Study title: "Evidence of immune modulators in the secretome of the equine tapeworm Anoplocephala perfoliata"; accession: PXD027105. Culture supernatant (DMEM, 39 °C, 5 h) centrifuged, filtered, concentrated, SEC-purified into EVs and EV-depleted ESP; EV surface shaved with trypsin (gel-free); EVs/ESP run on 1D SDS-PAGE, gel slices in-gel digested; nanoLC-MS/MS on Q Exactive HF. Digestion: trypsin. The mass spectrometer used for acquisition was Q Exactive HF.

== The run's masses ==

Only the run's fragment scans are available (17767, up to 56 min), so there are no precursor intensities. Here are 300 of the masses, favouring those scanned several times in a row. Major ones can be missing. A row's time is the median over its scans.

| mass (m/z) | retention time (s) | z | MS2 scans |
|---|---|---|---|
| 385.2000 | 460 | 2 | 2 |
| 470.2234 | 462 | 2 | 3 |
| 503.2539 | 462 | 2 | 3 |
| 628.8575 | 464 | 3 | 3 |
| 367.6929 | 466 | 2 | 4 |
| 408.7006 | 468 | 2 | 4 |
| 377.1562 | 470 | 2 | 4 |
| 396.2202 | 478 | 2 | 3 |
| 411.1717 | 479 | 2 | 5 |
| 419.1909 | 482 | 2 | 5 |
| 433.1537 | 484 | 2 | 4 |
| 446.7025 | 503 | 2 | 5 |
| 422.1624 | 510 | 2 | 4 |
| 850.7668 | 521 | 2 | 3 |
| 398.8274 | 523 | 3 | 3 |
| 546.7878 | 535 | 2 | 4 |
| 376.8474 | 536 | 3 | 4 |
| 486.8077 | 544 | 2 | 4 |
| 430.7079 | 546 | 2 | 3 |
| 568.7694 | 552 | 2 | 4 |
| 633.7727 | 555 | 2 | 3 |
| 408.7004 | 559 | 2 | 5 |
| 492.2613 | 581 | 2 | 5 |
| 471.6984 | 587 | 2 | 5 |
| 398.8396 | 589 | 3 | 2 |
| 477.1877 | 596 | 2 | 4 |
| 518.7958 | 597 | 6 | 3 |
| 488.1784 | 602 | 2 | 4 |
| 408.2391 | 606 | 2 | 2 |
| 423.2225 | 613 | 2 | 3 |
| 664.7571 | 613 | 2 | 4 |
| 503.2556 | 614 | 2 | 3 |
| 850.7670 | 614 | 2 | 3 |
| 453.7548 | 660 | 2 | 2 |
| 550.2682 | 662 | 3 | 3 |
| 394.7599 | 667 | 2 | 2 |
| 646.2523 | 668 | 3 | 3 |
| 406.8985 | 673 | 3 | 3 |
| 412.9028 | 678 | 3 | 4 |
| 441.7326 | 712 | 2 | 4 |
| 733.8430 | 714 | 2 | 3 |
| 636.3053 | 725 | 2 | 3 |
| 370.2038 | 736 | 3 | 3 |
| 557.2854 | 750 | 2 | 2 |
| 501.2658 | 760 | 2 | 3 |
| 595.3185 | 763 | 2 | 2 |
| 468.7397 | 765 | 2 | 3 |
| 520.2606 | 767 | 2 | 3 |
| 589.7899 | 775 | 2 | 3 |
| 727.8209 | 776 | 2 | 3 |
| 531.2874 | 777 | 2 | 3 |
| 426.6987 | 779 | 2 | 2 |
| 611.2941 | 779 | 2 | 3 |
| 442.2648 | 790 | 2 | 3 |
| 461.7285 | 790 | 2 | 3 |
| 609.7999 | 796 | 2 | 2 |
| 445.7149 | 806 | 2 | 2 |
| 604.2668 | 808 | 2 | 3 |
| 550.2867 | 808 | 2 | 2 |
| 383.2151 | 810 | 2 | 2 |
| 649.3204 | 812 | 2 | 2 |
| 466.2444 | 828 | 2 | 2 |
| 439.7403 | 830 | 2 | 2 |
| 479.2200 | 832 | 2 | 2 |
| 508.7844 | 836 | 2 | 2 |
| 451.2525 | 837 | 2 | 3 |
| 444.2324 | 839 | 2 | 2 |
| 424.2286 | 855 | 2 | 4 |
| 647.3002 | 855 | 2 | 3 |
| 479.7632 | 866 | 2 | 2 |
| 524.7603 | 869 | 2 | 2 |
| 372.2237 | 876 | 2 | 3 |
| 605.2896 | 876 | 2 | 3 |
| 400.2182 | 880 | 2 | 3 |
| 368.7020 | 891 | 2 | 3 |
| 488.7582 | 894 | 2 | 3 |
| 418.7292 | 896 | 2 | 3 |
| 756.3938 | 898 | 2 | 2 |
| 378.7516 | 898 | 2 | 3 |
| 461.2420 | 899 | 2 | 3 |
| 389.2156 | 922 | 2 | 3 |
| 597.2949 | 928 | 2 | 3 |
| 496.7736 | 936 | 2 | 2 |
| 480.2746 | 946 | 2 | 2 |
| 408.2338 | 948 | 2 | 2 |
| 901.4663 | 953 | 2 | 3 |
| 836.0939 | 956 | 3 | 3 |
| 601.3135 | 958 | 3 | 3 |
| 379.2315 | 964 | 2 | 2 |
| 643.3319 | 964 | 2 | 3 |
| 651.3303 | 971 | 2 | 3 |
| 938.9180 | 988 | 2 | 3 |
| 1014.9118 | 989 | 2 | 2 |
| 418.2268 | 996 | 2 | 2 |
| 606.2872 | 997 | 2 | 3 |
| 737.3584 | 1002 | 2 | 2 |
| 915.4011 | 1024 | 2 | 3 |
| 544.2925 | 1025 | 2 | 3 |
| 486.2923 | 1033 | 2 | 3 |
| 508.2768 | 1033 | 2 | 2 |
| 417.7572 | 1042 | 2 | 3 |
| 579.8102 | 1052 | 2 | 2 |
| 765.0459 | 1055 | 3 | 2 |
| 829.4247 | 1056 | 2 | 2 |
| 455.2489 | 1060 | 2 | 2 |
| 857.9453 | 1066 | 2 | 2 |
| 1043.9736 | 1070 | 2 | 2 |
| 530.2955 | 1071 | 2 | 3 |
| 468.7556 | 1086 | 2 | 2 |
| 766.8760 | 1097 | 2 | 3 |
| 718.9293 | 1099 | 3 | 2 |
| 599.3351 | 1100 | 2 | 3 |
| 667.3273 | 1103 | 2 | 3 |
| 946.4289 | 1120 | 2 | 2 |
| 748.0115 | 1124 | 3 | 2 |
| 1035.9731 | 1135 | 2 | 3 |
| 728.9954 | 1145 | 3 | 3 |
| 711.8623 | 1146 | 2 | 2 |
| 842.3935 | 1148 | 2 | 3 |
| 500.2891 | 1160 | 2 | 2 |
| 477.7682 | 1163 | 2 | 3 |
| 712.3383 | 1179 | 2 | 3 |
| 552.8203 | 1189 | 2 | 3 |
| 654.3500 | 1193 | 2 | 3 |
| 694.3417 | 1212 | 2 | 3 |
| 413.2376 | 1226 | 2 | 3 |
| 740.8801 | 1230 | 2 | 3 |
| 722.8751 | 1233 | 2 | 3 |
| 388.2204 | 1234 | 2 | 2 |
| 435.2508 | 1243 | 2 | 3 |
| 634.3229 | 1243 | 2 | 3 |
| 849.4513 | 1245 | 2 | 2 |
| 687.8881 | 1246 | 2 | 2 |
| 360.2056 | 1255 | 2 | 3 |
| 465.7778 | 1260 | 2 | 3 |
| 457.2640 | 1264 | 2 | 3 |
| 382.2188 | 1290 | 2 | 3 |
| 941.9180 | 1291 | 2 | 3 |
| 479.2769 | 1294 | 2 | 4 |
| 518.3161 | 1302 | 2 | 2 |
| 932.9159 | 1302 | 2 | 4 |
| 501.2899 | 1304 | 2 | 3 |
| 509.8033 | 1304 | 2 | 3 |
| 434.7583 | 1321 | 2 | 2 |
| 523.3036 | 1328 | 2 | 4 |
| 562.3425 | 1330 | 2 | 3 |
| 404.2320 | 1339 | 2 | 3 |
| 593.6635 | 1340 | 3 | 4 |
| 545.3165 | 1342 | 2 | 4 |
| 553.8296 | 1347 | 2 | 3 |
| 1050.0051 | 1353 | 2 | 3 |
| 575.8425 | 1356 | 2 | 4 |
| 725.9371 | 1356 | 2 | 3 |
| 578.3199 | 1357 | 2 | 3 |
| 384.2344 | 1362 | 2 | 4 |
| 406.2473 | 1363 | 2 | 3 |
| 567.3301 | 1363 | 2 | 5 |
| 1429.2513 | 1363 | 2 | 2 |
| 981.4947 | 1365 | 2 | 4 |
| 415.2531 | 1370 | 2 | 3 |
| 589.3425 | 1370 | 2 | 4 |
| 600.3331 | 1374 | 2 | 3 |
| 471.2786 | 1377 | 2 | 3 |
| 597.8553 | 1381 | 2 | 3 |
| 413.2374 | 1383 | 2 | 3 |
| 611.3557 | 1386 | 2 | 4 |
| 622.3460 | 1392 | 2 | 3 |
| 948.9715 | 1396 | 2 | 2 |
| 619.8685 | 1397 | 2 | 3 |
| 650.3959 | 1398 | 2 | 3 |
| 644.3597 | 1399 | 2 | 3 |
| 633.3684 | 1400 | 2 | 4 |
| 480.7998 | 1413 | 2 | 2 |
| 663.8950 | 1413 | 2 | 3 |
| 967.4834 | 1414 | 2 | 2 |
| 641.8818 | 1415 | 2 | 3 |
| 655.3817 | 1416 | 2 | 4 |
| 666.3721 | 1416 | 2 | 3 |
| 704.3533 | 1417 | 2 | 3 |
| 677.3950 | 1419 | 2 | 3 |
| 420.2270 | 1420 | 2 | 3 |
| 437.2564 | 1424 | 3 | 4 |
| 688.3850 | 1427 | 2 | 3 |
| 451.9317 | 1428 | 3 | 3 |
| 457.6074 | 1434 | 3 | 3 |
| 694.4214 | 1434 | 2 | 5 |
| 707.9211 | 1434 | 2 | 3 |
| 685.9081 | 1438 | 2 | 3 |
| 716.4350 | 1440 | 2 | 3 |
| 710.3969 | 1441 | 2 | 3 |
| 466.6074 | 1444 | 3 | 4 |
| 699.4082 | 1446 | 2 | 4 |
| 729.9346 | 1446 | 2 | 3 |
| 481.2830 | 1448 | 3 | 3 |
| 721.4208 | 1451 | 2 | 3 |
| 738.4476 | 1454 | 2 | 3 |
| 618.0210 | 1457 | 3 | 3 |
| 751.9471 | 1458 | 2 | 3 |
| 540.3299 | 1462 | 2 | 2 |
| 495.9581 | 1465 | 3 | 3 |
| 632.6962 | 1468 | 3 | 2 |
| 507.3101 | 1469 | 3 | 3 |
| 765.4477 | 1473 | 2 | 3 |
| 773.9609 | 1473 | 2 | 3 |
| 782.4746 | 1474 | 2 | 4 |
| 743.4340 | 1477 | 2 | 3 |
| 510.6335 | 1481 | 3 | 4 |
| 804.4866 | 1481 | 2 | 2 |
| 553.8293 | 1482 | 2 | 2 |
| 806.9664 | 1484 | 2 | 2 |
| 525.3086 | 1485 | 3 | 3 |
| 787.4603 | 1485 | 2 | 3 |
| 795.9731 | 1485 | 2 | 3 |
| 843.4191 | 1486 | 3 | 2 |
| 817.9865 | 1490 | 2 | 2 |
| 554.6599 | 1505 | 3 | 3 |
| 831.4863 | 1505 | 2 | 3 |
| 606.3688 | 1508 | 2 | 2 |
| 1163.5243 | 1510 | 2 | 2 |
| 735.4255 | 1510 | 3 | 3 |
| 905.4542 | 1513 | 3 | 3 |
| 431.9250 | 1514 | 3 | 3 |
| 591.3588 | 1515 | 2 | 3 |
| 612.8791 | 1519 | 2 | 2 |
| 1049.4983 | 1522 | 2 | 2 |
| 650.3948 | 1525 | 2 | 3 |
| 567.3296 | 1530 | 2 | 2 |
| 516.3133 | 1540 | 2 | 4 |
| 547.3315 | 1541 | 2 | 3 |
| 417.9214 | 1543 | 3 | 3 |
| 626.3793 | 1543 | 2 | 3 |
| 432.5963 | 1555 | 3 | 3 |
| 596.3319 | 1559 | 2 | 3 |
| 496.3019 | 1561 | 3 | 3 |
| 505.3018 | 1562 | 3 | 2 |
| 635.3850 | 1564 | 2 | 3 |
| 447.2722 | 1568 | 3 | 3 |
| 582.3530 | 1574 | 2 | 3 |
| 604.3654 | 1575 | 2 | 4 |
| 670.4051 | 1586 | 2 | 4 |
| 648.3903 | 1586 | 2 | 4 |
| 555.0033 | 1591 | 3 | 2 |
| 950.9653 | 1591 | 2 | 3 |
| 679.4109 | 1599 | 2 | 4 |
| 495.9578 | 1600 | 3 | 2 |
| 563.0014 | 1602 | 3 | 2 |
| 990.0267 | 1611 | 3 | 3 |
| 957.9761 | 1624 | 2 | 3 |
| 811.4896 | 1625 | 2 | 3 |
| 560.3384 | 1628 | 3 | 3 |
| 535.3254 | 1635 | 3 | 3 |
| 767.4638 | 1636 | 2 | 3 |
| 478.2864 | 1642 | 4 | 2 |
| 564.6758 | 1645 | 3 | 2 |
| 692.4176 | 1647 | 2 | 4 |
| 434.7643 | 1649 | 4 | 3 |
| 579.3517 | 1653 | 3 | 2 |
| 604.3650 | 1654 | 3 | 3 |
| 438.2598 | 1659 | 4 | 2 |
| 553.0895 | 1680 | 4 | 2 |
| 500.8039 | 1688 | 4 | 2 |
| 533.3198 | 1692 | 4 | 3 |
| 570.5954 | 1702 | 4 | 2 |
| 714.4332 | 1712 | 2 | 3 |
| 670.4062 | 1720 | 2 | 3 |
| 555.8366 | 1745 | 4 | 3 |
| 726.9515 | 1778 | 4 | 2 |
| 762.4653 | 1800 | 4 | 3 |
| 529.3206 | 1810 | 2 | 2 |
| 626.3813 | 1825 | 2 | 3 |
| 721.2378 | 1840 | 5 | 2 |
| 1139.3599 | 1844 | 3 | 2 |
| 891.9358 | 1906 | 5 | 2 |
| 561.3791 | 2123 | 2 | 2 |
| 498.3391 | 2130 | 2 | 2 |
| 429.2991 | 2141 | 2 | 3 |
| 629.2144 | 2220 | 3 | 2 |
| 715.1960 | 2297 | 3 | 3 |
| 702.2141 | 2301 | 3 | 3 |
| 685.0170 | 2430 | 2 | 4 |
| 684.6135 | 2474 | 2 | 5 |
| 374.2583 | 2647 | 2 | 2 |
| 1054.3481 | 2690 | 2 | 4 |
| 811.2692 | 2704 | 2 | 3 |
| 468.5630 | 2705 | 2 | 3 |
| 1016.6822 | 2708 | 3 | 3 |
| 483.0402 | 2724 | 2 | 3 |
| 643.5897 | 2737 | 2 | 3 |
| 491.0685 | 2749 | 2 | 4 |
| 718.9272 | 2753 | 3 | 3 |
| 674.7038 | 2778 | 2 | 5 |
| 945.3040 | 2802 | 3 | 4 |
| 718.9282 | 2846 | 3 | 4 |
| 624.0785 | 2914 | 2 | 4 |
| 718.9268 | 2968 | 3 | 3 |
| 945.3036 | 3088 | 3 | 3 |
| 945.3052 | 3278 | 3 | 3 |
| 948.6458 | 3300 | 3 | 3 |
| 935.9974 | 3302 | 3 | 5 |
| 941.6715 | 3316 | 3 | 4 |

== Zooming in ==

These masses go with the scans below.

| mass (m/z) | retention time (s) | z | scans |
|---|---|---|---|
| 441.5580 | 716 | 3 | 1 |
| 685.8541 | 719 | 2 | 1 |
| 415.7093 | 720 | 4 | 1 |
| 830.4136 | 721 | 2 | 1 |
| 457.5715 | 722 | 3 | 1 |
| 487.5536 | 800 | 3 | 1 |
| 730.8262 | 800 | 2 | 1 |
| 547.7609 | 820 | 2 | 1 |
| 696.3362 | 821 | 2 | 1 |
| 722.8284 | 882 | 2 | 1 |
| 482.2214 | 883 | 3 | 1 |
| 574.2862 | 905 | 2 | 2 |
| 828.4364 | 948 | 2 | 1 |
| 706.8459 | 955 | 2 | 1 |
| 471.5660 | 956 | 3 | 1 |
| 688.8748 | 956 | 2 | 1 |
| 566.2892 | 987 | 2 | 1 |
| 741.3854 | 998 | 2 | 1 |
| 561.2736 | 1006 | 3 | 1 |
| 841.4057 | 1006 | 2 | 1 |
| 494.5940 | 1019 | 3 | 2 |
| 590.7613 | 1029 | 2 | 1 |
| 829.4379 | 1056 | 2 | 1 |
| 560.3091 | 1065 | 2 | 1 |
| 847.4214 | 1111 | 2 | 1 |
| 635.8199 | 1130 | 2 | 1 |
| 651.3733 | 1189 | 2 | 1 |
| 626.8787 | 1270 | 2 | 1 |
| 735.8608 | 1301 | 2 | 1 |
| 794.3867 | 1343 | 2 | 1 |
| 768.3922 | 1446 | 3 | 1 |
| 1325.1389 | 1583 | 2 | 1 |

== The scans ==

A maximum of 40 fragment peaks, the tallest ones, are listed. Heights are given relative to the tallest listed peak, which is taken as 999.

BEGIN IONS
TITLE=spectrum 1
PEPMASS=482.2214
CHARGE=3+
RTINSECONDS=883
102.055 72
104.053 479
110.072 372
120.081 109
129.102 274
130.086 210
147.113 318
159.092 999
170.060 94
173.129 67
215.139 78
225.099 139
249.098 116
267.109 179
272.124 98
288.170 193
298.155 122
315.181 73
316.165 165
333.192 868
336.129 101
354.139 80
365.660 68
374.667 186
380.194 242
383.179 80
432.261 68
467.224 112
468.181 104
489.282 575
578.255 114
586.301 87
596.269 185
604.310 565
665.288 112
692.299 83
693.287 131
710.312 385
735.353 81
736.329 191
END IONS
Peak identities: y1 +K at 147.113; y2 +W at 333.192; y3 +V at 432.261; y4 +G at 489.282; y5 +D at 604.310; y6 +M at 735.353; b3 +LEH at 380.194; b4 +S at 467.224; b5 +E at 596.269; b6 +N at 710.312; y1-H2O at 129.102; y1-NH3 at 130.086; y2-H2O at 315.181; y2-NH3 at 316.165; y5-H2O at 586.301; b5-H2O at 578.255; b6-H2O at 692.299; b6-NH3 at 693.287; a2 at 215.139; int HS at 225.099; int EH-H2O at 249.098; int EH at 267.109; int DGV at 272.124; int EHS-H2O at 336.129; int EHS at 354.139; int HSEN at 468.181; immonium E at 102.055; immonium M at 104.053; immonium H at 110.072; immonium W at 159.092
Interpretation: LEHSENMDGVWK
ID confidence: very high

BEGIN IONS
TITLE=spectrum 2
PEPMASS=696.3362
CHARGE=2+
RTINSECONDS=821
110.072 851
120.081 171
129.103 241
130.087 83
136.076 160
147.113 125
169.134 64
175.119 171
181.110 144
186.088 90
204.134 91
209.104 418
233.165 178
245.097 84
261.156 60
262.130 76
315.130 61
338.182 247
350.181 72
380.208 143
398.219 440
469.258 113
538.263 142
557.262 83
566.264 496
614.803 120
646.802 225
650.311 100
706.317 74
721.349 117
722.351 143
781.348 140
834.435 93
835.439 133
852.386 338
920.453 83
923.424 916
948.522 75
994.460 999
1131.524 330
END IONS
Peak identities: y1 +R at 175.119; y2 +Y at 338.182; y4 +AE at 538.263; y6 +NE at 781.348; y7 +A at 852.386; y8 +A at 923.424; y9 +A at 994.460; y10 +H at 1131.524; y10++ at 566.264; b3 +FIH at 398.219; b4 +A at 469.258; y10-H2O++ at 557.262; b3-H2O at 380.208; a2 at 233.165; int HA-CO at 181.110; int AN at 186.088; int HA at 209.104; int ANE at 315.130; immonium H at 110.072; immonium F at 120.081; immonium Y at 136.076
Interpretation: FIHAAANEAEYR
ID confidence: very high

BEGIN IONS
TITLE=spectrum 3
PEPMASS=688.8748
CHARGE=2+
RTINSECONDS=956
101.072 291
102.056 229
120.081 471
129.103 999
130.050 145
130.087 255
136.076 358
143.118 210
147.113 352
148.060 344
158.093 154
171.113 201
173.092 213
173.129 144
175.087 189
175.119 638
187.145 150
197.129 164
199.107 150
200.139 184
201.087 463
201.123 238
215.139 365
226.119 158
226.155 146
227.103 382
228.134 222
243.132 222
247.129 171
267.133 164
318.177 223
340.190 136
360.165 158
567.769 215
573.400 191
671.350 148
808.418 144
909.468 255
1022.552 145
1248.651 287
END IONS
Peak identities: y1 +K at 147.113; y3 +GN at 318.177; y7 at 808.418; y8 +T at 909.468; y9 +I at 1022.552; y11 +PE at 1248.651; b2 +KP at 226.155; y1-H2O at 129.103; y1-NH3 at 130.087; immonium E at 102.056; immonium F at 120.081
Interpretation: KPEITFTLEGNK
ID confidence: very high

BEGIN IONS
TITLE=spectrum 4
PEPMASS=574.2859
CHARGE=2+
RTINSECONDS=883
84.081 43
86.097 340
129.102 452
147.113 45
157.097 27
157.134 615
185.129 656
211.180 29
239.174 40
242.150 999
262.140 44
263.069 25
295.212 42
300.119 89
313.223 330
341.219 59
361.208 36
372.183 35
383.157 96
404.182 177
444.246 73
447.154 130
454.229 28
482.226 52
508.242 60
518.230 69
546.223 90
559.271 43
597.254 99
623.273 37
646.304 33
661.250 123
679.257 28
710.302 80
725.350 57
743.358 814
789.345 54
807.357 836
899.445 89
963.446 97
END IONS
Peak identities: y1 +K at 147.113; y2 +D at 262.140; y3 +V at 361.208; y4 +M[Oxidation] at 508.242; y5 +D at 623.273; y6 +S at 710.302; y7 +P at 807.357; y7++ at 404.182; y9 +GV at 963.446; y9++ at 482.226; b2 +AL at 185.129; b3 +G at 242.150; b4 +V at 341.219; y1-H2O at 129.102; y4-CH4SO at 444.246; y5-CH4SO at 559.271; y6-CH4SO at 646.304; y7-CH4SO at 743.358; y7-H2O at 789.345; y7-CH4SO++ at 372.183; y9-CH4SO at 899.445; a2 at 157.134; a4 at 313.223; int GV at 157.097; int DM[Oxidation] at 263.069; int PSD at 300.119; int PSDM[Oxidation] at 447.154; int PSDM[Oxidation]V at 546.223; int PSDM[Oxidation]VD at 661.250; immonium K-NH3 at 84.081; immonium L/I at 86.097
Interpretation: ALGVPSDM[Oxidation]VDK
ID confidence: very high

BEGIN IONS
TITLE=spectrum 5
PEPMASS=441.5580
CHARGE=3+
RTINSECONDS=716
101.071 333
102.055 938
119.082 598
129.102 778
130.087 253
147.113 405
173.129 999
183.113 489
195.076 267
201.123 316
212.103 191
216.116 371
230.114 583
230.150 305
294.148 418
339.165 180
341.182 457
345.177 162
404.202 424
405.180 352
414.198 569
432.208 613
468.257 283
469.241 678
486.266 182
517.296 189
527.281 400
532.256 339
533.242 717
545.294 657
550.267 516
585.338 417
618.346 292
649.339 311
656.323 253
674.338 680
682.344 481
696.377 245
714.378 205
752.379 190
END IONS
Peak identities: y1 +K at 147.113; y2 +M[Oxidation] at 294.148; y4 +QQ at 550.267; y5 +V at 649.339; b2 +KT at 230.150; b3 +D at 345.177; b4 +S at 432.208; b5 +I at 545.294; b6 +E at 674.338; y1-H2O at 129.102; y1-NH3 at 130.087; y3-NH3 at 405.180; y4-CH4SO at 486.266; y4-H2O at 532.256; y4-NH3 at 533.242; y5-CH4SO at 585.338; y6-CH4SO at 714.378; b4-H2O at 414.198; b5-H2O at 527.281; b6-H2O at 656.323; a5 at 517.296; immonium Q at 101.071; immonium E at 102.055
Interpretation: KTDSIEVQQM[Oxidation]K
ID confidence: very high

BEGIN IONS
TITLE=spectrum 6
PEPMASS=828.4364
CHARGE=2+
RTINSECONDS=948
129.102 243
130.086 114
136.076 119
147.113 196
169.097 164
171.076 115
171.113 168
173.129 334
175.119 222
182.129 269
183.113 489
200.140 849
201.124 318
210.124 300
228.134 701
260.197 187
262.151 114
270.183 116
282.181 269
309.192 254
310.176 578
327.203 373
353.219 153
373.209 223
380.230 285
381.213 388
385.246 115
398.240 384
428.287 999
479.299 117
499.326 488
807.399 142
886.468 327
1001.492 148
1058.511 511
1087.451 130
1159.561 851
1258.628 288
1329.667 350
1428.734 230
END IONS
Peak identities: y1 +K at 147.113; y2 +L at 260.197; y4 +PA at 428.287; y5 +A at 499.326; y9 at 886.468; y10 +D at 1001.492; y11 +G at 1058.511; y12 +T at 1159.561; y13 +V at 1258.628; y14 +A at 1329.667; y15 +V at 1428.734; b2 +QV at 228.134; b3 +V at 327.203; b4 +A at 398.240; y1-H2O at 129.102; y1-NH3 at 130.086; b2-H2O at 210.124; b3-H2O at 309.192; b3-NH3 at 310.176; b4-H2O at 380.230; b4-NH3 at 381.213; b5-H2O at 479.299; a2 at 200.140; int AP at 169.097; int VA at 171.113; int VT-CO at 173.129; int VT-H2O at 183.113; int VT at 201.124; int VVA at 270.183; int PAL at 282.181; int APAL at 353.219
Interpretation: QVVAVTGDGTNDAPALK
ID confidence: very high

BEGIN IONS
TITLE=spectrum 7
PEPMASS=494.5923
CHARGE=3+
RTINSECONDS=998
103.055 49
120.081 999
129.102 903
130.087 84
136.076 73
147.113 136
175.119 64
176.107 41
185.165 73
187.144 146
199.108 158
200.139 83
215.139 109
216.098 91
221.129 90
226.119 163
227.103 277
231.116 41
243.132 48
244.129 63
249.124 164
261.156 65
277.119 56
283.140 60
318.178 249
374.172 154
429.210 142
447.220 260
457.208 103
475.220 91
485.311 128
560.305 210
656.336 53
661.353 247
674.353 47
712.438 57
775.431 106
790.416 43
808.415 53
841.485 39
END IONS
Peak identities: y1 +K at 147.113; y2 +N at 261.156; y3 +G at 318.178; y4 +E at 447.220; y5 +L at 560.305; y6 +T at 661.353; y7 +F at 808.415; b2 +AK at 200.139; b6 at 674.353; y1-H2O at 129.102; y1-NH3 at 130.087; y2-NH3 at 244.129; y4-H2O at 429.210; y7-H2O at 790.416; b6-H2O at 656.336; int TL-CO at 187.144; int PE-CO at 199.108; int TL at 215.139; int FT-CO at 221.129; int PE at 227.103; int LE at 243.132; int FT at 249.124; int EF at 277.119; int PEF at 374.172; int PEFT at 475.220; immonium F at 120.081
Interpretation: AKPEFTFTLEGNK
ID confidence: very high

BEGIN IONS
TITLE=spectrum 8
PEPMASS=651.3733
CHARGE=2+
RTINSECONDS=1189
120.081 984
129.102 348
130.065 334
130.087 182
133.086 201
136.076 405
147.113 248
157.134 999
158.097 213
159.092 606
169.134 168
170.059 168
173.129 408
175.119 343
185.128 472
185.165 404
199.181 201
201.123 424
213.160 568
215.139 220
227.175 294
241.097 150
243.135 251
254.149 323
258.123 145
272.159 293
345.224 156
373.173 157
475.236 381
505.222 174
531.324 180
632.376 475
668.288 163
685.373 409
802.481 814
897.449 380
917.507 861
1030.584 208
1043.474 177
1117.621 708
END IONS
Peak identities: y1 +R at 175.119; y3 +GI at 345.224; y5 +SV at 531.324; y6 +T at 632.376; y8 +GL at 802.481; y9 +D at 917.507; y10 +L at 1030.584; y11 +S at 1117.621; b2 +AI at 185.128; b3 +S at 272.159; b3-H2O at 254.149; a2 at 157.134; int SLDG at 373.173
Interpretation: AISLDGLTSVGIR
ID confidence: very high

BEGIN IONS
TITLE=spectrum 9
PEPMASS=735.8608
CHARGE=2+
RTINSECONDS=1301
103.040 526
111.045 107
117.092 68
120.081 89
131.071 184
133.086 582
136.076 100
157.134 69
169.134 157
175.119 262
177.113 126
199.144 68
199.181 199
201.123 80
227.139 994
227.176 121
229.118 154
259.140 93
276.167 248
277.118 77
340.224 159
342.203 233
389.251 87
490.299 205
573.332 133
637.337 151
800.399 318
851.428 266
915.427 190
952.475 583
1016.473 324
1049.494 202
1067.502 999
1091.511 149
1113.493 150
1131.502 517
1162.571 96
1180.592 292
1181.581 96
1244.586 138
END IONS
Peak identities: y1 +R at 175.119; y2 +T at 276.167; y3 +L at 389.251; y4 +T at 490.299; y5 +M[Oxidation] at 637.337; y6 +Y at 800.399; y7 +D at 915.427; y8 +T at 1016.473; y9 +D at 1131.502; y10 +L at 1244.586; b2 +[Acetyl]-AI at 227.139; b3 +L at 340.224; y2-NH3 at 259.140; y5-CH4SO at 573.332; y7-CH4SO at 851.428; y8-CH4SO at 952.475; y9-CH4SO at 1067.502; y9-H2O at 1113.493; y10-CH4SO at 1180.592; a2 at 199.144; int IL-CO at 199.181; int LD-CO at 201.123; int IL at 227.176; int LD at 229.118; int ILD at 342.203; immonium Y at 136.076
Interpretation: [Acetyl]-AILDTDYM[Oxidation]TLTR
ID confidence: very high

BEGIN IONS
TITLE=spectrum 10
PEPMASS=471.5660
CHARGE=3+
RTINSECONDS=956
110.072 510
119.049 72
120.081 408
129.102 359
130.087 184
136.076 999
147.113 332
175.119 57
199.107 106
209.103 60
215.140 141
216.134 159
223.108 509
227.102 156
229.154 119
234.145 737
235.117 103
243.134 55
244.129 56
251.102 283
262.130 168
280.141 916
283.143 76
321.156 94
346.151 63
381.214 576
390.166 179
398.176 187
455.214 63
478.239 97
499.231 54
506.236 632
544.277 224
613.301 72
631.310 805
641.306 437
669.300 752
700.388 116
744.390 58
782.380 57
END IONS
Peak identities: y1 +K at 147.113; y2 +S at 234.145; y3 +F at 381.214; y4 +Y at 544.277; y5 +S at 631.310; y6 +I at 744.390; b3 +AAH at 280.141; b5 +PE at 506.236; b6 +Y at 669.300; b7 +I at 782.380; y1-H2O at 129.102; y1-NH3 at 130.087; y2-H2O at 216.134; y5-H2O at 613.301; b3-H2O at 262.130; a5 at 478.239; a6 at 641.306; int PE-CO at 199.107; int AH at 209.103; int SY-CO at 223.108; int PE at 227.102; int HP at 235.117; int SY at 251.102; int PEY at 390.166; immonium H at 110.072; immonium F at 120.081; immonium Y at 136.076
Interpretation: AAHPEYISYFSK
ID confidence: very high

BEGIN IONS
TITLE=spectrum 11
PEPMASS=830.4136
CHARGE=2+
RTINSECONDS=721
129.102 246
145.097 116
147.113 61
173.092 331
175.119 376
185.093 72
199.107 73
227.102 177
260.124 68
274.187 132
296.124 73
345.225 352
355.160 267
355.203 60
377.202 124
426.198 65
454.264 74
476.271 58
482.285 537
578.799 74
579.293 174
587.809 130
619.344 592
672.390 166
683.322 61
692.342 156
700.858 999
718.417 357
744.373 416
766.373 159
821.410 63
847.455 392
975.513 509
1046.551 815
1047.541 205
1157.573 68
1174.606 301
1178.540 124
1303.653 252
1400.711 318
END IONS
Peak identities: y1 +R at 175.119; y2 +V at 274.187; y3 +A at 345.225; y4 +H at 482.285; y5 +H at 619.344; y6 +V at 718.417; y7 +E at 847.455; y8 +Q at 975.513; y9 +A at 1046.551; y10 +Q at 1174.606; y10++ at 587.809; y11 +E at 1303.653; y12 +P at 1400.711; y12++ at 700.858; y13++ +S at 744.373; b2 +TA at 173.092; b3 +S at 260.124; b11 at 1178.540; y10-NH3 at 1157.573; y10-H2O++ at 578.799; y10-NH3++ at 579.293; y12-NH3++ at 692.342; a2 at 145.097; parent-H2O++ at 821.410; int SP at 185.093; int PE-CO at 199.107; int PE at 227.102; int PEQ at 355.160; int PEQA at 426.198
Interpretation: TASPEQAQEVHHAVR
ID confidence: very high

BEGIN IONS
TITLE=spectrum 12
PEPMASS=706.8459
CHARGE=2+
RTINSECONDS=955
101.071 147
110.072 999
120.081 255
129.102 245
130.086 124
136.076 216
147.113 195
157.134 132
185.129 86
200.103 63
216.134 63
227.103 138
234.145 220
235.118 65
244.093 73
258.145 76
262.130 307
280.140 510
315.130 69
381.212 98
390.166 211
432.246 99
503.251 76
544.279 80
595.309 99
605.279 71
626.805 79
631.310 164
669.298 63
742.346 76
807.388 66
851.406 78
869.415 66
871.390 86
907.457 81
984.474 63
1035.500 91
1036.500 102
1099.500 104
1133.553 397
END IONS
The same neutral mass as scan 10, in a different charge state and at about the same time. The peaks in common include that scan's b3, b6, y1, y2, y3, y4 and y5.
Peak identities: y1 +K at 147.113; y2 +S at 234.145; y3 +F at 381.212; y4 +Y at 544.279; y5 +S at 631.310; y7 +YI at 907.457; y8 +E at 1036.500; y9 +P at 1133.553; b3 +AAH at 280.140; b6 +PEY at 669.298; b8 +IS at 869.415; y1-H2O at 129.102; y1-NH3 at 130.086; y2-H2O at 216.134; y10-H2O++ at 626.805; b3-H2O at 262.130; b8-H2O at 851.406; int PE at 227.103; int HP at 235.118; int PEY at 390.166; int PEYI at 503.251; immonium H at 110.072; immonium F at 120.081; immonium Y at 136.076
Interpretation: AAHPEYISYFSK
ID confidence: very high

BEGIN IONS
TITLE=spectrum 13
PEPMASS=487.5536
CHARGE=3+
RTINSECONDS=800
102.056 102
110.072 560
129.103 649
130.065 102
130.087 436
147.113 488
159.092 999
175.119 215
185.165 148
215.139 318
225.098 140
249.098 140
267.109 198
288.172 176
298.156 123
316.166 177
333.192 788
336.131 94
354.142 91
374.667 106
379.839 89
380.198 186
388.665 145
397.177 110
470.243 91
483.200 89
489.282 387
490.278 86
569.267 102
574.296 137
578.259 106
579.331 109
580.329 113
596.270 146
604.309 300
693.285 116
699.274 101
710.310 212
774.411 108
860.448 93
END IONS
Relative to scan 1, this peptide measures about 16.00 Da heavier. Shared peaks include scan 1's b5, b6, y1, y2, y4 and y5.
Peak identities: y1 +K at 147.113; y2 +W at 333.192; y4 +GV at 489.282; y5 +D at 604.309; b5 at 596.270; b6 +N at 710.310; y1-H2O at 129.103; y1-NH3 at 130.087; y2-NH3 at 316.166; b5-H2O at 578.259; b6-NH3 at 693.285; a2 at 215.139; int HS at 225.098; int EH-H2O at 249.098; int EH at 267.109; int EHS-H2O at 336.131; int EHS at 354.142; immonium E at 102.056; immonium H at 110.072; immonium W at 159.092
Interpretation: LEHSENM[Oxidation]DGVWK
ID confidence: very high

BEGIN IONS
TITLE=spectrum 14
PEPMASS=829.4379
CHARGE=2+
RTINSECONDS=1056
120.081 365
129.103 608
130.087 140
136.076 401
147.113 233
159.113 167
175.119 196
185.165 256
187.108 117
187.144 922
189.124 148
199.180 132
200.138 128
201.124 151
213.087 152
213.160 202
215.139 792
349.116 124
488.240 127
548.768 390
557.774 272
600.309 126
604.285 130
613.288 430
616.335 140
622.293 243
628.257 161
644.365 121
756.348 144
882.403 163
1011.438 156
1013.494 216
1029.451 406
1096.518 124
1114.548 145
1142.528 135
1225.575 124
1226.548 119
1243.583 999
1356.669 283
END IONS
Peak identities: y2 +VA at 189.124; b2 +TL at 215.139; b5 +SDA at 488.240; b6 +K at 616.335; b10 at 1013.494; b11 +T at 1114.548; b11++ at 557.774; b12 +E at 1243.583; b12++ at 622.293; b13 +I at 1356.669; b11-H2O at 1096.518; b11-H2O++ at 548.768; b12-H2O at 1225.575; b12-NH3 at 1226.548; b12-H2O++ at 613.288; a2 at 187.144; int LV-CO at 185.165; int AK at 200.138; int LS at 201.124; int PD at 213.087; int LV at 213.160; int PDANTE at 628.257
Interpretation: TLSDAKPDANTEILVA
ID confidence: very high

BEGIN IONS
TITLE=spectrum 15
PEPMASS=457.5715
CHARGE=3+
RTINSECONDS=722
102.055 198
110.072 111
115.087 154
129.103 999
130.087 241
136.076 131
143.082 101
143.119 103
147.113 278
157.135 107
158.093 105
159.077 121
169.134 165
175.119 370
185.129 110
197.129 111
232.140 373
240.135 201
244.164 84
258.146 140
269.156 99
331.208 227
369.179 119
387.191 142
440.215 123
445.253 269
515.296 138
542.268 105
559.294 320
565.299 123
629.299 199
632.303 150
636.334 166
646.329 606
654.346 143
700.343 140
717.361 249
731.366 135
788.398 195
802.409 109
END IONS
Peak identities: y1 +R at 175.119; y2 +G at 232.140; y3 +V at 331.208; y4 +N at 445.253; y5 +N at 559.294; y6 +S at 646.329; y7 +A at 717.361; y8 +A at 788.398; b2 +EK at 258.146; b3 +E at 387.191; b6 +PVA at 654.346; y1-NH3 at 158.093; y5-NH3 at 542.268; y6-NH3 at 629.299; y7-NH3 at 700.343; b2-H2O at 240.135; b3-H2O at 369.179; b5-H2O at 565.299; b6-H2O at 636.334; a1 at 102.055; int AA-CO at 115.087; int AA at 143.082; int AS at 159.077; int PV-CO at 169.134; int PV at 197.129
Interpretation: EKEPVAASNNVGR
ID confidence: very high

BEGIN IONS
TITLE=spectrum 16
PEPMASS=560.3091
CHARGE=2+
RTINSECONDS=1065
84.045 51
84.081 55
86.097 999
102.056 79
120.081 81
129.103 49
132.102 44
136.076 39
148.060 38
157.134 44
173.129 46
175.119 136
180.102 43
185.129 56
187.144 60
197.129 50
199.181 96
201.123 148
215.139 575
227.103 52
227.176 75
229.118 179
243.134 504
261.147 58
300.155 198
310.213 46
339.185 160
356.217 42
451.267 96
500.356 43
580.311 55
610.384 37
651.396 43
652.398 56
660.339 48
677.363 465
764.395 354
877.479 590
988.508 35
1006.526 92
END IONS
Peak identities: y1 +R at 175.119; y3 +LY at 451.267; y4 +E at 580.311; y5 +P at 677.363; y5++ at 339.185; y6 +S at 764.395; y7 +L at 877.479; y8 +E at 1006.526; b2 +LE at 243.134; b3 +L at 356.217; y5-NH3 at 660.339; y8-H2O at 988.508; a2 at 215.139; int LS-CO at 173.129; int LS at 201.123; int PE at 227.103; immonium E-H2O at 84.045; immonium L/I at 86.097; immonium E at 102.056; immonium Y at 136.076
Interpretation: LELSPELYR
ID confidence: high

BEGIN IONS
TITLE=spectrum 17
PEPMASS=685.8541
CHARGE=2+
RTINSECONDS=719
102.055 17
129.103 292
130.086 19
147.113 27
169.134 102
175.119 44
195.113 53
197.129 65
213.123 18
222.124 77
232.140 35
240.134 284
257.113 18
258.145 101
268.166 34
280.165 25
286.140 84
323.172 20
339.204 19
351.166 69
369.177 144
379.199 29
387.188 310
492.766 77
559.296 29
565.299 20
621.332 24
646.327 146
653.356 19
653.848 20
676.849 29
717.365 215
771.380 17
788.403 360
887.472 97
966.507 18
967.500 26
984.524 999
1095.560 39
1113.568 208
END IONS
Same neutral mass as scan 15, at another charge and at about the same time. Shared peaks include scan 15's b2, b3, y1, y2, y5, y6, y7 and y8.
Peak identities: y1 +R at 175.119; y2 +G at 232.140; y5 +NNV at 559.296; y6 +S at 646.327; y7 +A at 717.365; y8 +A at 788.403; y9 +V at 887.472; y10 +P at 984.524; y10++ at 492.766; y11 +E at 1113.568; y12++ +K at 621.332; b2 +EK at 258.145; b3 +E at 387.188; y8-NH3 at 771.380; y10-H2O at 966.507; y10-NH3 at 967.500; y11-H2O at 1095.560; b2-H2O at 240.134; b3-H2O at 369.177; b5-H2O at 565.299; a1 at 102.055; parent-H2O++ at 676.849; int PV-CO at 169.134; int PV at 197.129; int PVA at 268.166; int PVAA at 339.204
Interpretation: EKEPVAASNNVGR
ID confidence: very high

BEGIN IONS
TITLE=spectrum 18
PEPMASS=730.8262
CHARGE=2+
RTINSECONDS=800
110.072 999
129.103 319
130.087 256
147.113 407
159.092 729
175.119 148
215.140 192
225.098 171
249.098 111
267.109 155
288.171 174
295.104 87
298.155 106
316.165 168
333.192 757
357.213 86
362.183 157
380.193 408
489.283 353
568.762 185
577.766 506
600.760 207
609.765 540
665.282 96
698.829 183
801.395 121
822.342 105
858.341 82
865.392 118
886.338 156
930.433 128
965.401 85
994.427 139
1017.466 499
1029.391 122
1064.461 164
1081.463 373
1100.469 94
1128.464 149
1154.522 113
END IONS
The same neutral mass as scan 13, in a different charge state and at about the same time. Recurring here: scan 13's y1, y2 and y4.
Peak identities: y1 +K at 147.113; y2 +W at 333.192; y4 +GV at 489.283; y7 +NM[Oxidation]D at 865.392; y8 +E at 994.427; y9 +S at 1081.463; y10++ +H at 609.765; b3 +LEH at 380.193; b9 at 1029.391; b10 +V at 1128.464; y1-H2O at 129.103; y1-NH3 at 130.087; y2-NH3 at 316.165; y7-CH4SO at 801.395; y8-CH4SO at 930.433; y9-CH4SO at 1017.466; y10-CH4SO at 1154.522; y10-CH4SO++ at 577.766; y10-H2O++ at 600.760; y11-H2O++ at 665.282; b3-H2O at 362.183; b9-CH4SO at 965.401; b10-CH4SO at 1064.461; a2 at 215.140; a10 at 1100.469; parent-CH4SO++ at 698.829; int HS at 225.098; int EH-H2O at 249.098; int EH at 267.109; immonium H at 110.072; immonium W at 159.092
Interpretation: LEHSENM[Oxidation]DGVWK
ID confidence: very high

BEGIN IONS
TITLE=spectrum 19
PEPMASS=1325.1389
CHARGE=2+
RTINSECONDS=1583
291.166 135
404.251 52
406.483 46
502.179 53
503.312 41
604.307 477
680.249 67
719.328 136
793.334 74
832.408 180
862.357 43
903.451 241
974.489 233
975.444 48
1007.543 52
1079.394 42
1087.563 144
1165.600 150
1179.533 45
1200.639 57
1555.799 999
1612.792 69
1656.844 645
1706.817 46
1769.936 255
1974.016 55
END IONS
Peak identities: y3 +SGK at 291.166; y4 +L at 404.251; y5 +V at 503.312; y9 at 1007.543; y11 +SA at 1165.600; b7 at 793.334; b21++ at 1179.533
Interpretation: YKPDSSDFTEEAISAFVEEVLSGK selected as M+1
ID confidence: high

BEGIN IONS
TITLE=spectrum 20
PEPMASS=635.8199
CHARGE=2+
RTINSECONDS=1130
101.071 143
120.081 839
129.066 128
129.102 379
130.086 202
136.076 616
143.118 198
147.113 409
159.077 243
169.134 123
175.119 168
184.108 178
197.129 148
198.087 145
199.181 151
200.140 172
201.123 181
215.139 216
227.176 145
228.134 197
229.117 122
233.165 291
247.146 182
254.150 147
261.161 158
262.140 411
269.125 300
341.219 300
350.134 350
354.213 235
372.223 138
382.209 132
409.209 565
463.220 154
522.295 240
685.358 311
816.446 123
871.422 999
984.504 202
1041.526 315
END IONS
Peak identities: y1 +K at 147.113; y2 +D at 262.140; y3 +F at 409.209; y4 +L at 522.295; y5 +Y at 685.358; y7 +GE at 871.422; y8 +L at 984.504; y9 +G at 1041.526; b2 +AG at 129.066; y1-H2O at 129.102; y1-NH3 at 130.086; b4-H2O at 269.125; b5-H2O at 382.209; a2 at 101.071; int GT at 159.077; int GLG at 228.134; int LF-CO at 233.165; int LF at 261.161; int GEY at 350.134; int LGEY at 463.220; immonium F at 120.081; immonium Y at 136.076
Interpretation: AGTGLGEYLFDK
ID confidence: very high

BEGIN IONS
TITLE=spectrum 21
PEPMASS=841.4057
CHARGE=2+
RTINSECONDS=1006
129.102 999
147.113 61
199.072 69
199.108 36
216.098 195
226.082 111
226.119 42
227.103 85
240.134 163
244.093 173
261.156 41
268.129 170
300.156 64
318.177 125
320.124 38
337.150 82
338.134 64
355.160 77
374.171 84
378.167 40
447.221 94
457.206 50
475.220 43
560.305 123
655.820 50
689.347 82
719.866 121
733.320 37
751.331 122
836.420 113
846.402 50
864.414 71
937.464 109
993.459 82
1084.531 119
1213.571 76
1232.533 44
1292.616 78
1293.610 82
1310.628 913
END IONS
Peak identities: y1 +K at 147.113; y2 +N at 261.156; y3 +G at 318.177; y4 +E at 447.221; y5 +L at 560.305; y6 +E at 689.347; y7 +F at 836.420; y8 +T at 937.464; y9 +F at 1084.531; y10 +E at 1213.571; y11 +P at 1310.628; y11++ at 655.820; y12++ +K at 719.866; b2 +NE at 244.093; b7 at 846.402; y1-H2O at 129.102; y11-H2O at 1292.616; y11-NH3 at 1293.610; b2-H2O at 226.082; b3-NH3 at 355.160; a2 at 216.098; int PE-CO at 199.108; int PE at 227.103; int LEG at 300.156; int PEF at 374.171; int EFT at 378.167; int PEFT at 475.220; int PEFTFE at 751.331
Interpretation: NEKPEFTFELEGNK
ID confidence: very high

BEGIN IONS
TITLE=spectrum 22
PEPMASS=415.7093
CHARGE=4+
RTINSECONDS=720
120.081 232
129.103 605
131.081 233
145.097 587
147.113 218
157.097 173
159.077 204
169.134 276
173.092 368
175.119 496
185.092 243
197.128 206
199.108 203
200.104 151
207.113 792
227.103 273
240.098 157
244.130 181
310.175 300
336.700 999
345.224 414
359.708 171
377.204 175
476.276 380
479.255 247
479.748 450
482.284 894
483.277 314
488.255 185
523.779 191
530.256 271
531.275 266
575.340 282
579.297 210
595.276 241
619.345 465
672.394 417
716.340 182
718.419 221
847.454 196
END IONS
The same neutral mass as scan 11, at another charge and at about the same time. Recurring here: that scan's b2, y1, y3, y4, y5 and y7.
Peak identities: y1 +R at 175.119; y3 +AV at 345.224; y4 +H at 482.284; y5 +H at 619.345; y5++ at 310.175; y6++ +V at 359.708; y7 +E at 847.454; y8++ +Q at 488.255; y9++ +A at 523.779; b2 +TA at 173.092; y8-H2O++ at 479.255; y8-NH3++ at 479.748; y10-NH3++ at 579.297; a2 at 145.097; int AS-CO at 131.081; int SP-CO at 157.097; int AS at 159.077; int SP at 185.092; int PE-CO at 199.108; int QA at 200.104; int PE at 227.103
Interpretation: TASPEQAQEVHHAVR
ID confidence: very high

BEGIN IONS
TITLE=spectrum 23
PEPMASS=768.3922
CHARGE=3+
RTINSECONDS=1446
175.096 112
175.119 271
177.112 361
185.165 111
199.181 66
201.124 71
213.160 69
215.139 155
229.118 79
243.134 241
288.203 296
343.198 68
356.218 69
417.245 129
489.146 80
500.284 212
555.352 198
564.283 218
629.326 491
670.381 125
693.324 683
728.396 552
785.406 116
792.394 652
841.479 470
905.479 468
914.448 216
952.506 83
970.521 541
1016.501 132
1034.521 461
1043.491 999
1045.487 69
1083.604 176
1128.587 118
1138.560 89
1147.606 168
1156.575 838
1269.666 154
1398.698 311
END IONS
Peak identities: y1 +R at 175.119; y2 +I at 288.203; y3 +E at 417.245; y4 +M[Oxidation] at 564.283; y5 +E at 693.324; y6 +V at 792.394; y7 +L at 905.479; y8 +E at 1034.521; y9 +L at 1147.606; b3 +KVD at 343.198; b5 +LV at 555.352; b6 +D at 670.381; b7 +D at 785.406; b8 +E at 914.448; b9 +E at 1043.491; b10 +L at 1156.575; b11 +L at 1269.666; b12 +E at 1398.698; y4-CH4SO at 500.284; y5-CH4SO at 629.326; y6-CH4SO at 728.396; y7-CH4SO at 841.479; y8-CH4SO at 970.521; y8-H2O at 1016.501; y9-CH4SO at 1083.604; b10-H2O at 1138.560; a10 at 1128.587; int LV-CO at 185.165; int DL-CO at 201.124; int LV at 213.160; int EL-CO at 215.139; int DL at 229.118; int EL at 243.134; int ELL at 356.218; int DDEE at 489.146
Interpretation: KVDLVDDEELLELVEM[Oxidation]EIR
ID confidence: very high

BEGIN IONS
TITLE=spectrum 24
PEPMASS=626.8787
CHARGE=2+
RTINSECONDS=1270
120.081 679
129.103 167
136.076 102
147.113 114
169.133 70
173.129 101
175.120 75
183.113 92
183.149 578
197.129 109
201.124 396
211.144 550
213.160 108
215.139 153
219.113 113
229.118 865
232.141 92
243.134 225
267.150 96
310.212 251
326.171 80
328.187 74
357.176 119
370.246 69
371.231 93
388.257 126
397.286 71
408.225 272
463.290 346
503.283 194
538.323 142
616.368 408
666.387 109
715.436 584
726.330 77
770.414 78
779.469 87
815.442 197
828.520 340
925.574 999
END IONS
Peak identities: y1 +K at 147.113; y3 +QL at 388.257; y4 +D at 503.283; y5 +L at 616.368; y6 +V at 715.436; y7 +L at 828.520; y8 +P at 925.574; y8++ at 463.290; b2 +ID at 229.118; b3 +V at 328.187; b5 +PL at 538.323; y1-H2O at 129.103; y3-H2O at 370.246; y3-NH3 at 371.231; a2 at 201.124; int VP-CO at 169.133; int PL-CO at 183.149; int VP at 197.129; int PL at 211.144; int LV at 213.160; int VPL at 310.212; int LDQ at 357.176; int PLVLDQ at 666.387
Interpretation: IDVPLVLDQLK
ID confidence: very high

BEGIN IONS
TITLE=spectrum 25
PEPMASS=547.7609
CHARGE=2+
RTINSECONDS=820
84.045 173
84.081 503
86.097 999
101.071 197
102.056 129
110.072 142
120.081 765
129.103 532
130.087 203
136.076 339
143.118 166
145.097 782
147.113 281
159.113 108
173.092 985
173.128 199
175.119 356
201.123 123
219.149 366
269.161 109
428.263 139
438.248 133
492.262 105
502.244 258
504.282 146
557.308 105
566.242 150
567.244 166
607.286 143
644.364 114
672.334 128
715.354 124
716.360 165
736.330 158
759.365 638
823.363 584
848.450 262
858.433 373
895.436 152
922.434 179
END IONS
Peak identities: y1 +R at 175.119; y4 +M[Oxidation]LG at 492.262; y5 +D at 607.286; y6 +E at 736.330; y7 +S at 823.363; y8 +V at 922.434; b2 +TA at 173.092; y4-CH4SO at 428.263; y6-CH4SO at 672.334; y7-CH4SO at 759.365; y8-CH4SO at 858.433; a2 at 145.097; immonium E-H2O at 84.045; immonium L/I at 86.097; immonium E at 102.056
Interpretation: TAVSEDM[Oxidation]LGR
ID confidence: very high

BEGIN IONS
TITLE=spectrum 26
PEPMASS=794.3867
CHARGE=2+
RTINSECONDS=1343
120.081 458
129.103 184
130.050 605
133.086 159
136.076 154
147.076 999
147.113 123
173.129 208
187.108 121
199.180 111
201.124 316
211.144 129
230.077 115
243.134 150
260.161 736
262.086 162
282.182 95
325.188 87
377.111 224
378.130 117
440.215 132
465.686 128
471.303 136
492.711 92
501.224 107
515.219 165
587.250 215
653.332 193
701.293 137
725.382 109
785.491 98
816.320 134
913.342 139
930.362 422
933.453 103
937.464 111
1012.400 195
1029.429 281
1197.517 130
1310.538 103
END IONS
Peak identities: y1 +Q at 147.076; y2 +L at 260.161; b2 +NM[Oxidation] at 262.086; b3 +D at 377.111; b5 +PL at 587.250; b6 +N at 701.293; b7 +D at 816.320; b8 +N at 930.362; b9 +V at 1029.429; y1-NH3 at 130.050; y2-NH3 at 243.134; b8-NH3 at 913.342; b9-NH3 at 1012.400; b11-H2O at 1197.517; int SL-CO at 173.129; int VS at 187.108; int SL at 201.124; int PL at 211.144; int ND at 230.077; int PLN at 325.188; int DPLN at 440.215
Interpretation: NM[Oxidation]DPLNDNVVSLLQ
ID confidence: very high

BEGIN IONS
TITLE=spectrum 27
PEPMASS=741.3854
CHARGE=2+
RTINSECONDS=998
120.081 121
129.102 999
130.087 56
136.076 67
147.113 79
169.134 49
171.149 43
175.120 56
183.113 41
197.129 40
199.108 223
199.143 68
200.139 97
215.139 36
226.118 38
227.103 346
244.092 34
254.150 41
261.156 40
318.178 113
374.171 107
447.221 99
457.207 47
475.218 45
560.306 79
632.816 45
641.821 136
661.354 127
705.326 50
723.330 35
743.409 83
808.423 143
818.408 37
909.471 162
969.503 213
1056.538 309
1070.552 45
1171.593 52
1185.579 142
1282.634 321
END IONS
Same neutral mass as scan 7, in a different charge state and at about the same time. The peaks in common include scan 7's b2, y1, y2, y3, y4, y5, y6 and y7.
Peak identities: y1 +K at 147.113; y2 +N at 261.156; y3 +G at 318.178; y4 +E at 447.221; y5 +L at 560.306; y6 +T at 661.354; y7 +F at 808.423; y8 +T at 909.471; y9 +F at 1056.538; y10 +E at 1185.579; y11 +P at 1282.634; y11++ at 641.821; b2 +AK at 200.139; y1-H2O at 129.102; y1-NH3 at 130.087; y11-H2O++ at 632.816; b2-NH3 at 183.113; int TL-H2O at 197.129; int PE-CO at 199.108; int TL at 215.139; int PE at 227.103; int PEF at 374.171; int PEFT at 475.218; immonium F at 120.081
Interpretation: AKPEFTFTLEGNK
ID confidence: very high

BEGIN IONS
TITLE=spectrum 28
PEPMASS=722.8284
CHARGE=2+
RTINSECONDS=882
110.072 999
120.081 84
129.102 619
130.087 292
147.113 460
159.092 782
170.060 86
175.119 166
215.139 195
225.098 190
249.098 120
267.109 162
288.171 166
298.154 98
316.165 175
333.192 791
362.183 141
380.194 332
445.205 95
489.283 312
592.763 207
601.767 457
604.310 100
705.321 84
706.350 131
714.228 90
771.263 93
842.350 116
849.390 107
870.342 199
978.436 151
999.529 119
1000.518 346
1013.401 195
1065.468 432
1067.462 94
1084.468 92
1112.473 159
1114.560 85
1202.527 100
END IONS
The same neutral mass as scan 1, in a different charge state and at about the same time. The peaks in common include that scan's b3, y1, y2, y4 and y5.
Peak identities: y1 +K at 147.113; y2 +W at 333.192; y4 +GV at 489.283; y5 +D at 604.310; y7 +NM at 849.390; y8 +E at 978.436; y9 +S at 1065.468; y10 +H at 1202.527; y10++ at 601.767; b3 +LEH at 380.194; b9 at 1013.401; b10 +V at 1112.473; y1-H2O at 129.102; y1-NH3 at 130.087; y2-NH3 at 316.165; y10-H2O++ at 592.763; b3-H2O at 362.183; a2 at 215.139; a10 at 1084.468; int HS at 225.098; int EH-H2O at 249.098; int EH at 267.109; immonium H at 110.072; immonium W at 159.092
Interpretation: LEHSENMDGVWK
ID confidence: very high

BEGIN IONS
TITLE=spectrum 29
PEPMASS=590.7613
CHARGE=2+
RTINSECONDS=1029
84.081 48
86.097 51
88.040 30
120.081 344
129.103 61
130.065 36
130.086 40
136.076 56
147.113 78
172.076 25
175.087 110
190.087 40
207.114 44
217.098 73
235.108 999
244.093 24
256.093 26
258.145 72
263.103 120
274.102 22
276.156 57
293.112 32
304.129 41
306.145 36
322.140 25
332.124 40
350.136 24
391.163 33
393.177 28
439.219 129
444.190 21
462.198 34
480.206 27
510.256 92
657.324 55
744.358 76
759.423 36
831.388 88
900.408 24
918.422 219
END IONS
Peak identities: y1 +K at 147.113; y2 +E at 276.156; y3 +Y at 439.219; y4 +A at 510.256; y5 +F at 657.324; y6 +S at 744.358; y7 +S at 831.388; y8 +S at 918.422; b2 +DF at 263.103; b3 +S at 350.136; y1-H2O at 129.103; y1-NH3 at 130.086; y2-H2O at 258.145; y8-H2O at 900.408; b3-H2O at 332.124; a1 at 88.040; a2 at 235.108; a3 at 322.140; int YE at 293.112; int SFA at 306.145; int SSFA at 393.177; immonium K-NH3 at 84.081; immonium F at 120.081; immonium Y at 136.076
Interpretation: DFSSSFAYEK
ID confidence: very high

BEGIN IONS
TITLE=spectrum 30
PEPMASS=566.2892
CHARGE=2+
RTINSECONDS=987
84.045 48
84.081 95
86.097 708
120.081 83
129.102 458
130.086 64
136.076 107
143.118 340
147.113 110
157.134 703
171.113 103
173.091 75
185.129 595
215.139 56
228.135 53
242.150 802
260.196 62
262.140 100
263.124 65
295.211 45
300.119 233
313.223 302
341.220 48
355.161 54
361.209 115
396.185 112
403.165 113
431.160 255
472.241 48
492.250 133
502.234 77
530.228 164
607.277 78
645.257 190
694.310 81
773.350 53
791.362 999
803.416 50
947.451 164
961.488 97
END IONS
Compared with scan 4, the neutral mass is about 15.99 Da lighter. The peaks in common include that scan's b2, b3, b4, y1, y2 and y3. Moved by the same mass, divided by the ion's charge: scan 4's y4 to 492.250, y5 to 607.277, y6 to 694.310, y7 to 791.362, y7++ to 396.185.
Peak identities: y1 +K at 147.113; y2 +D at 262.140; y3 +V at 361.209; y4 +M at 492.250; y5 +D at 607.277; y6 +S at 694.310; y7 +P at 791.362; y7++ at 396.185; y9 +GV at 947.451; b2 +AL at 185.129; b3 +G at 242.150; b4 +V at 341.220; y1-H2O at 129.102; y1-NH3 at 130.086; y7-H2O at 773.350; a2 at 157.134; a4 at 313.223; int LG-CO at 143.118; int LG at 171.113; int PSD at 300.119; int PSDM at 431.160; int PSDMV at 530.228; int PSDMVD at 645.257; immonium K-NH3 at 84.081; immonium L/I at 86.097
Interpretation: ALGVPSDMVDK
ID confidence: very high

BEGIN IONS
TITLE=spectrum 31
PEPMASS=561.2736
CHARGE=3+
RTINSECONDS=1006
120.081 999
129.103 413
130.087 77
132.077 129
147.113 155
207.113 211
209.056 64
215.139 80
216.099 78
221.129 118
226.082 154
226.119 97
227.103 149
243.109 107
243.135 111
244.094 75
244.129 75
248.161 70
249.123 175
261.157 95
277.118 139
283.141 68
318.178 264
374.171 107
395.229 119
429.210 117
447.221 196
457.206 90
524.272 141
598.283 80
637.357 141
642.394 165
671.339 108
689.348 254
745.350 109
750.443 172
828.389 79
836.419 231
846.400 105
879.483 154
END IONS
Same neutral mass as scan 21, in a different charge state and at about the same time. The peaks in common include scan 21's b2, b7, y1, y2, y3, y4, y6 and y7.
Peak identities: y1 +K at 147.113; y2 +N at 261.157; y3 +G at 318.178; y4 +E at 447.221; y6 +EL at 689.348; y7 +F at 836.419; b2 +NE at 244.094; b5 +KPE at 598.283; b6 +F at 745.350; b7 +T at 846.400; y1-H2O at 129.103; y1-NH3 at 130.087; y2-NH3 at 244.129; y4-H2O at 429.210; y6-H2O at 671.339; b2-H2O at 226.082; b4-H2O++ at 226.119; b7-H2O at 828.389; a2 at 216.099; int EL-CO at 215.139; int FT-CO at 221.129; int PE at 227.103; int EL at 243.135; int FT at 249.123; int EF at 277.118; int PEF at 374.171; immonium F at 120.081
Interpretation: NEKPEFTFELEGNK
ID confidence: very high

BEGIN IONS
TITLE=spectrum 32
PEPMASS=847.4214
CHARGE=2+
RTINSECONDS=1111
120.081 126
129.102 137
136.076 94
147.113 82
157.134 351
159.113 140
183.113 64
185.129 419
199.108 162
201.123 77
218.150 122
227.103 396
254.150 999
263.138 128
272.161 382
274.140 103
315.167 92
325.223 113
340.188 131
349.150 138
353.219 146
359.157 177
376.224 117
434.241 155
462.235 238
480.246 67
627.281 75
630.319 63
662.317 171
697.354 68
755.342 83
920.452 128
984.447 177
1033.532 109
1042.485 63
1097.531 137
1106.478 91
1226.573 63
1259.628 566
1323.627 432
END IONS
Peak identities: y1 +K at 147.113; y2 +A at 218.150; y4 +FD at 480.246; y5 +M[Oxidation] at 627.281; y6 +Q at 755.342; y8 +TQ at 984.447; y9 +L at 1097.531; y10 +E at 1226.573; y11 +P at 1323.627; y11++ at 662.317; b3 +AVT at 272.161; y1-H2O at 129.102; y2-NH3 at 201.123; y3-H2O at 315.167; y4-H2O at 462.235; y8-CH4SO at 920.452; y9-CH4SO at 1033.532; y11-CH4SO at 1259.628; y11-CH4SO++ at 630.319; b3-H2O at 254.150; b4-H2O at 353.219; int PE-CO at 199.108; int PE at 227.103; int PEL at 340.188; int PELTQQ at 697.354; immonium F at 120.081
Interpretation: AVTVPELTQQM[Oxidation]FDAK
ID confidence: high

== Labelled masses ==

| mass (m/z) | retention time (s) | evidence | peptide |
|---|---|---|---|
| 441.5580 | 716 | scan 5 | KTDSIEVQQM[Oxidation]K |
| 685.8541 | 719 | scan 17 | EKEPVAASNNVGR |
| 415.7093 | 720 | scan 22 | TASPEQAQEVHHAVR |
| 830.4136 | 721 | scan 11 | TASPEQAQEVHHAVR |
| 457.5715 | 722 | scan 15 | EKEPVAASNNVGR |
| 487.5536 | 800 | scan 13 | LEHSENM[Oxidation]DGVWK |
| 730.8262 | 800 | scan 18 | LEHSENM[Oxidation]DGVWK |
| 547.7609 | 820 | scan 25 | TAVSEDM[Oxidation]LGR |
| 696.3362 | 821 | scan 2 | FIHAAANEAEYR |
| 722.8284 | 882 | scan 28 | LEHSENMDGVWK |
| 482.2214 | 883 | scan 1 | LEHSENMDGVWK |
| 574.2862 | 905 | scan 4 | ALGVPSDM[Oxidation]VDK |
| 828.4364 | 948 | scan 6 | QVVAVTGDGTNDAPALK |
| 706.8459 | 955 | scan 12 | AAHPEYISYFSK |
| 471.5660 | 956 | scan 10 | AAHPEYISYFSK |
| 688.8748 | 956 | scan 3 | KPEITFTLEGNK |
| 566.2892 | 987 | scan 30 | ALGVPSDMVDK |
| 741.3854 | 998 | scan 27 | AKPEFTFTLEGNK |
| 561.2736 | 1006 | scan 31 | NEKPEFTFELEGNK |
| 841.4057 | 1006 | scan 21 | NEKPEFTFELEGNK |
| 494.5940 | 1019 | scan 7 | AKPEFTFTLEGNK |
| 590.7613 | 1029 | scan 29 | DFSSSFAYEK |
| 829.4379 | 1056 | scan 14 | TLSDAKPDANTEILVA |
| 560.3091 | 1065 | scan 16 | LELSPELYR |
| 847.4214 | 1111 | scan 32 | AVTVPELTQQM[Oxidation]FDAK |
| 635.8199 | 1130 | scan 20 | AGTGLGEYLFDK |
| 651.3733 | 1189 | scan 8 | AISLDGLTSVGIR |
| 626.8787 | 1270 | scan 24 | IDVPLVLDQLK |
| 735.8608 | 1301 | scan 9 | [Acetyl]-AILDTDYM[Oxidation]TLTR |
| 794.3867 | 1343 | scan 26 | NM[Oxidation]DPLNDNVVSLLQ |
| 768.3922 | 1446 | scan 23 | KVDLVDDEELLELVEM[Oxidation]EIR |
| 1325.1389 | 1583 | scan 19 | YKPDSSDFTEEAISAFVEEVLSGK selected as M+1 |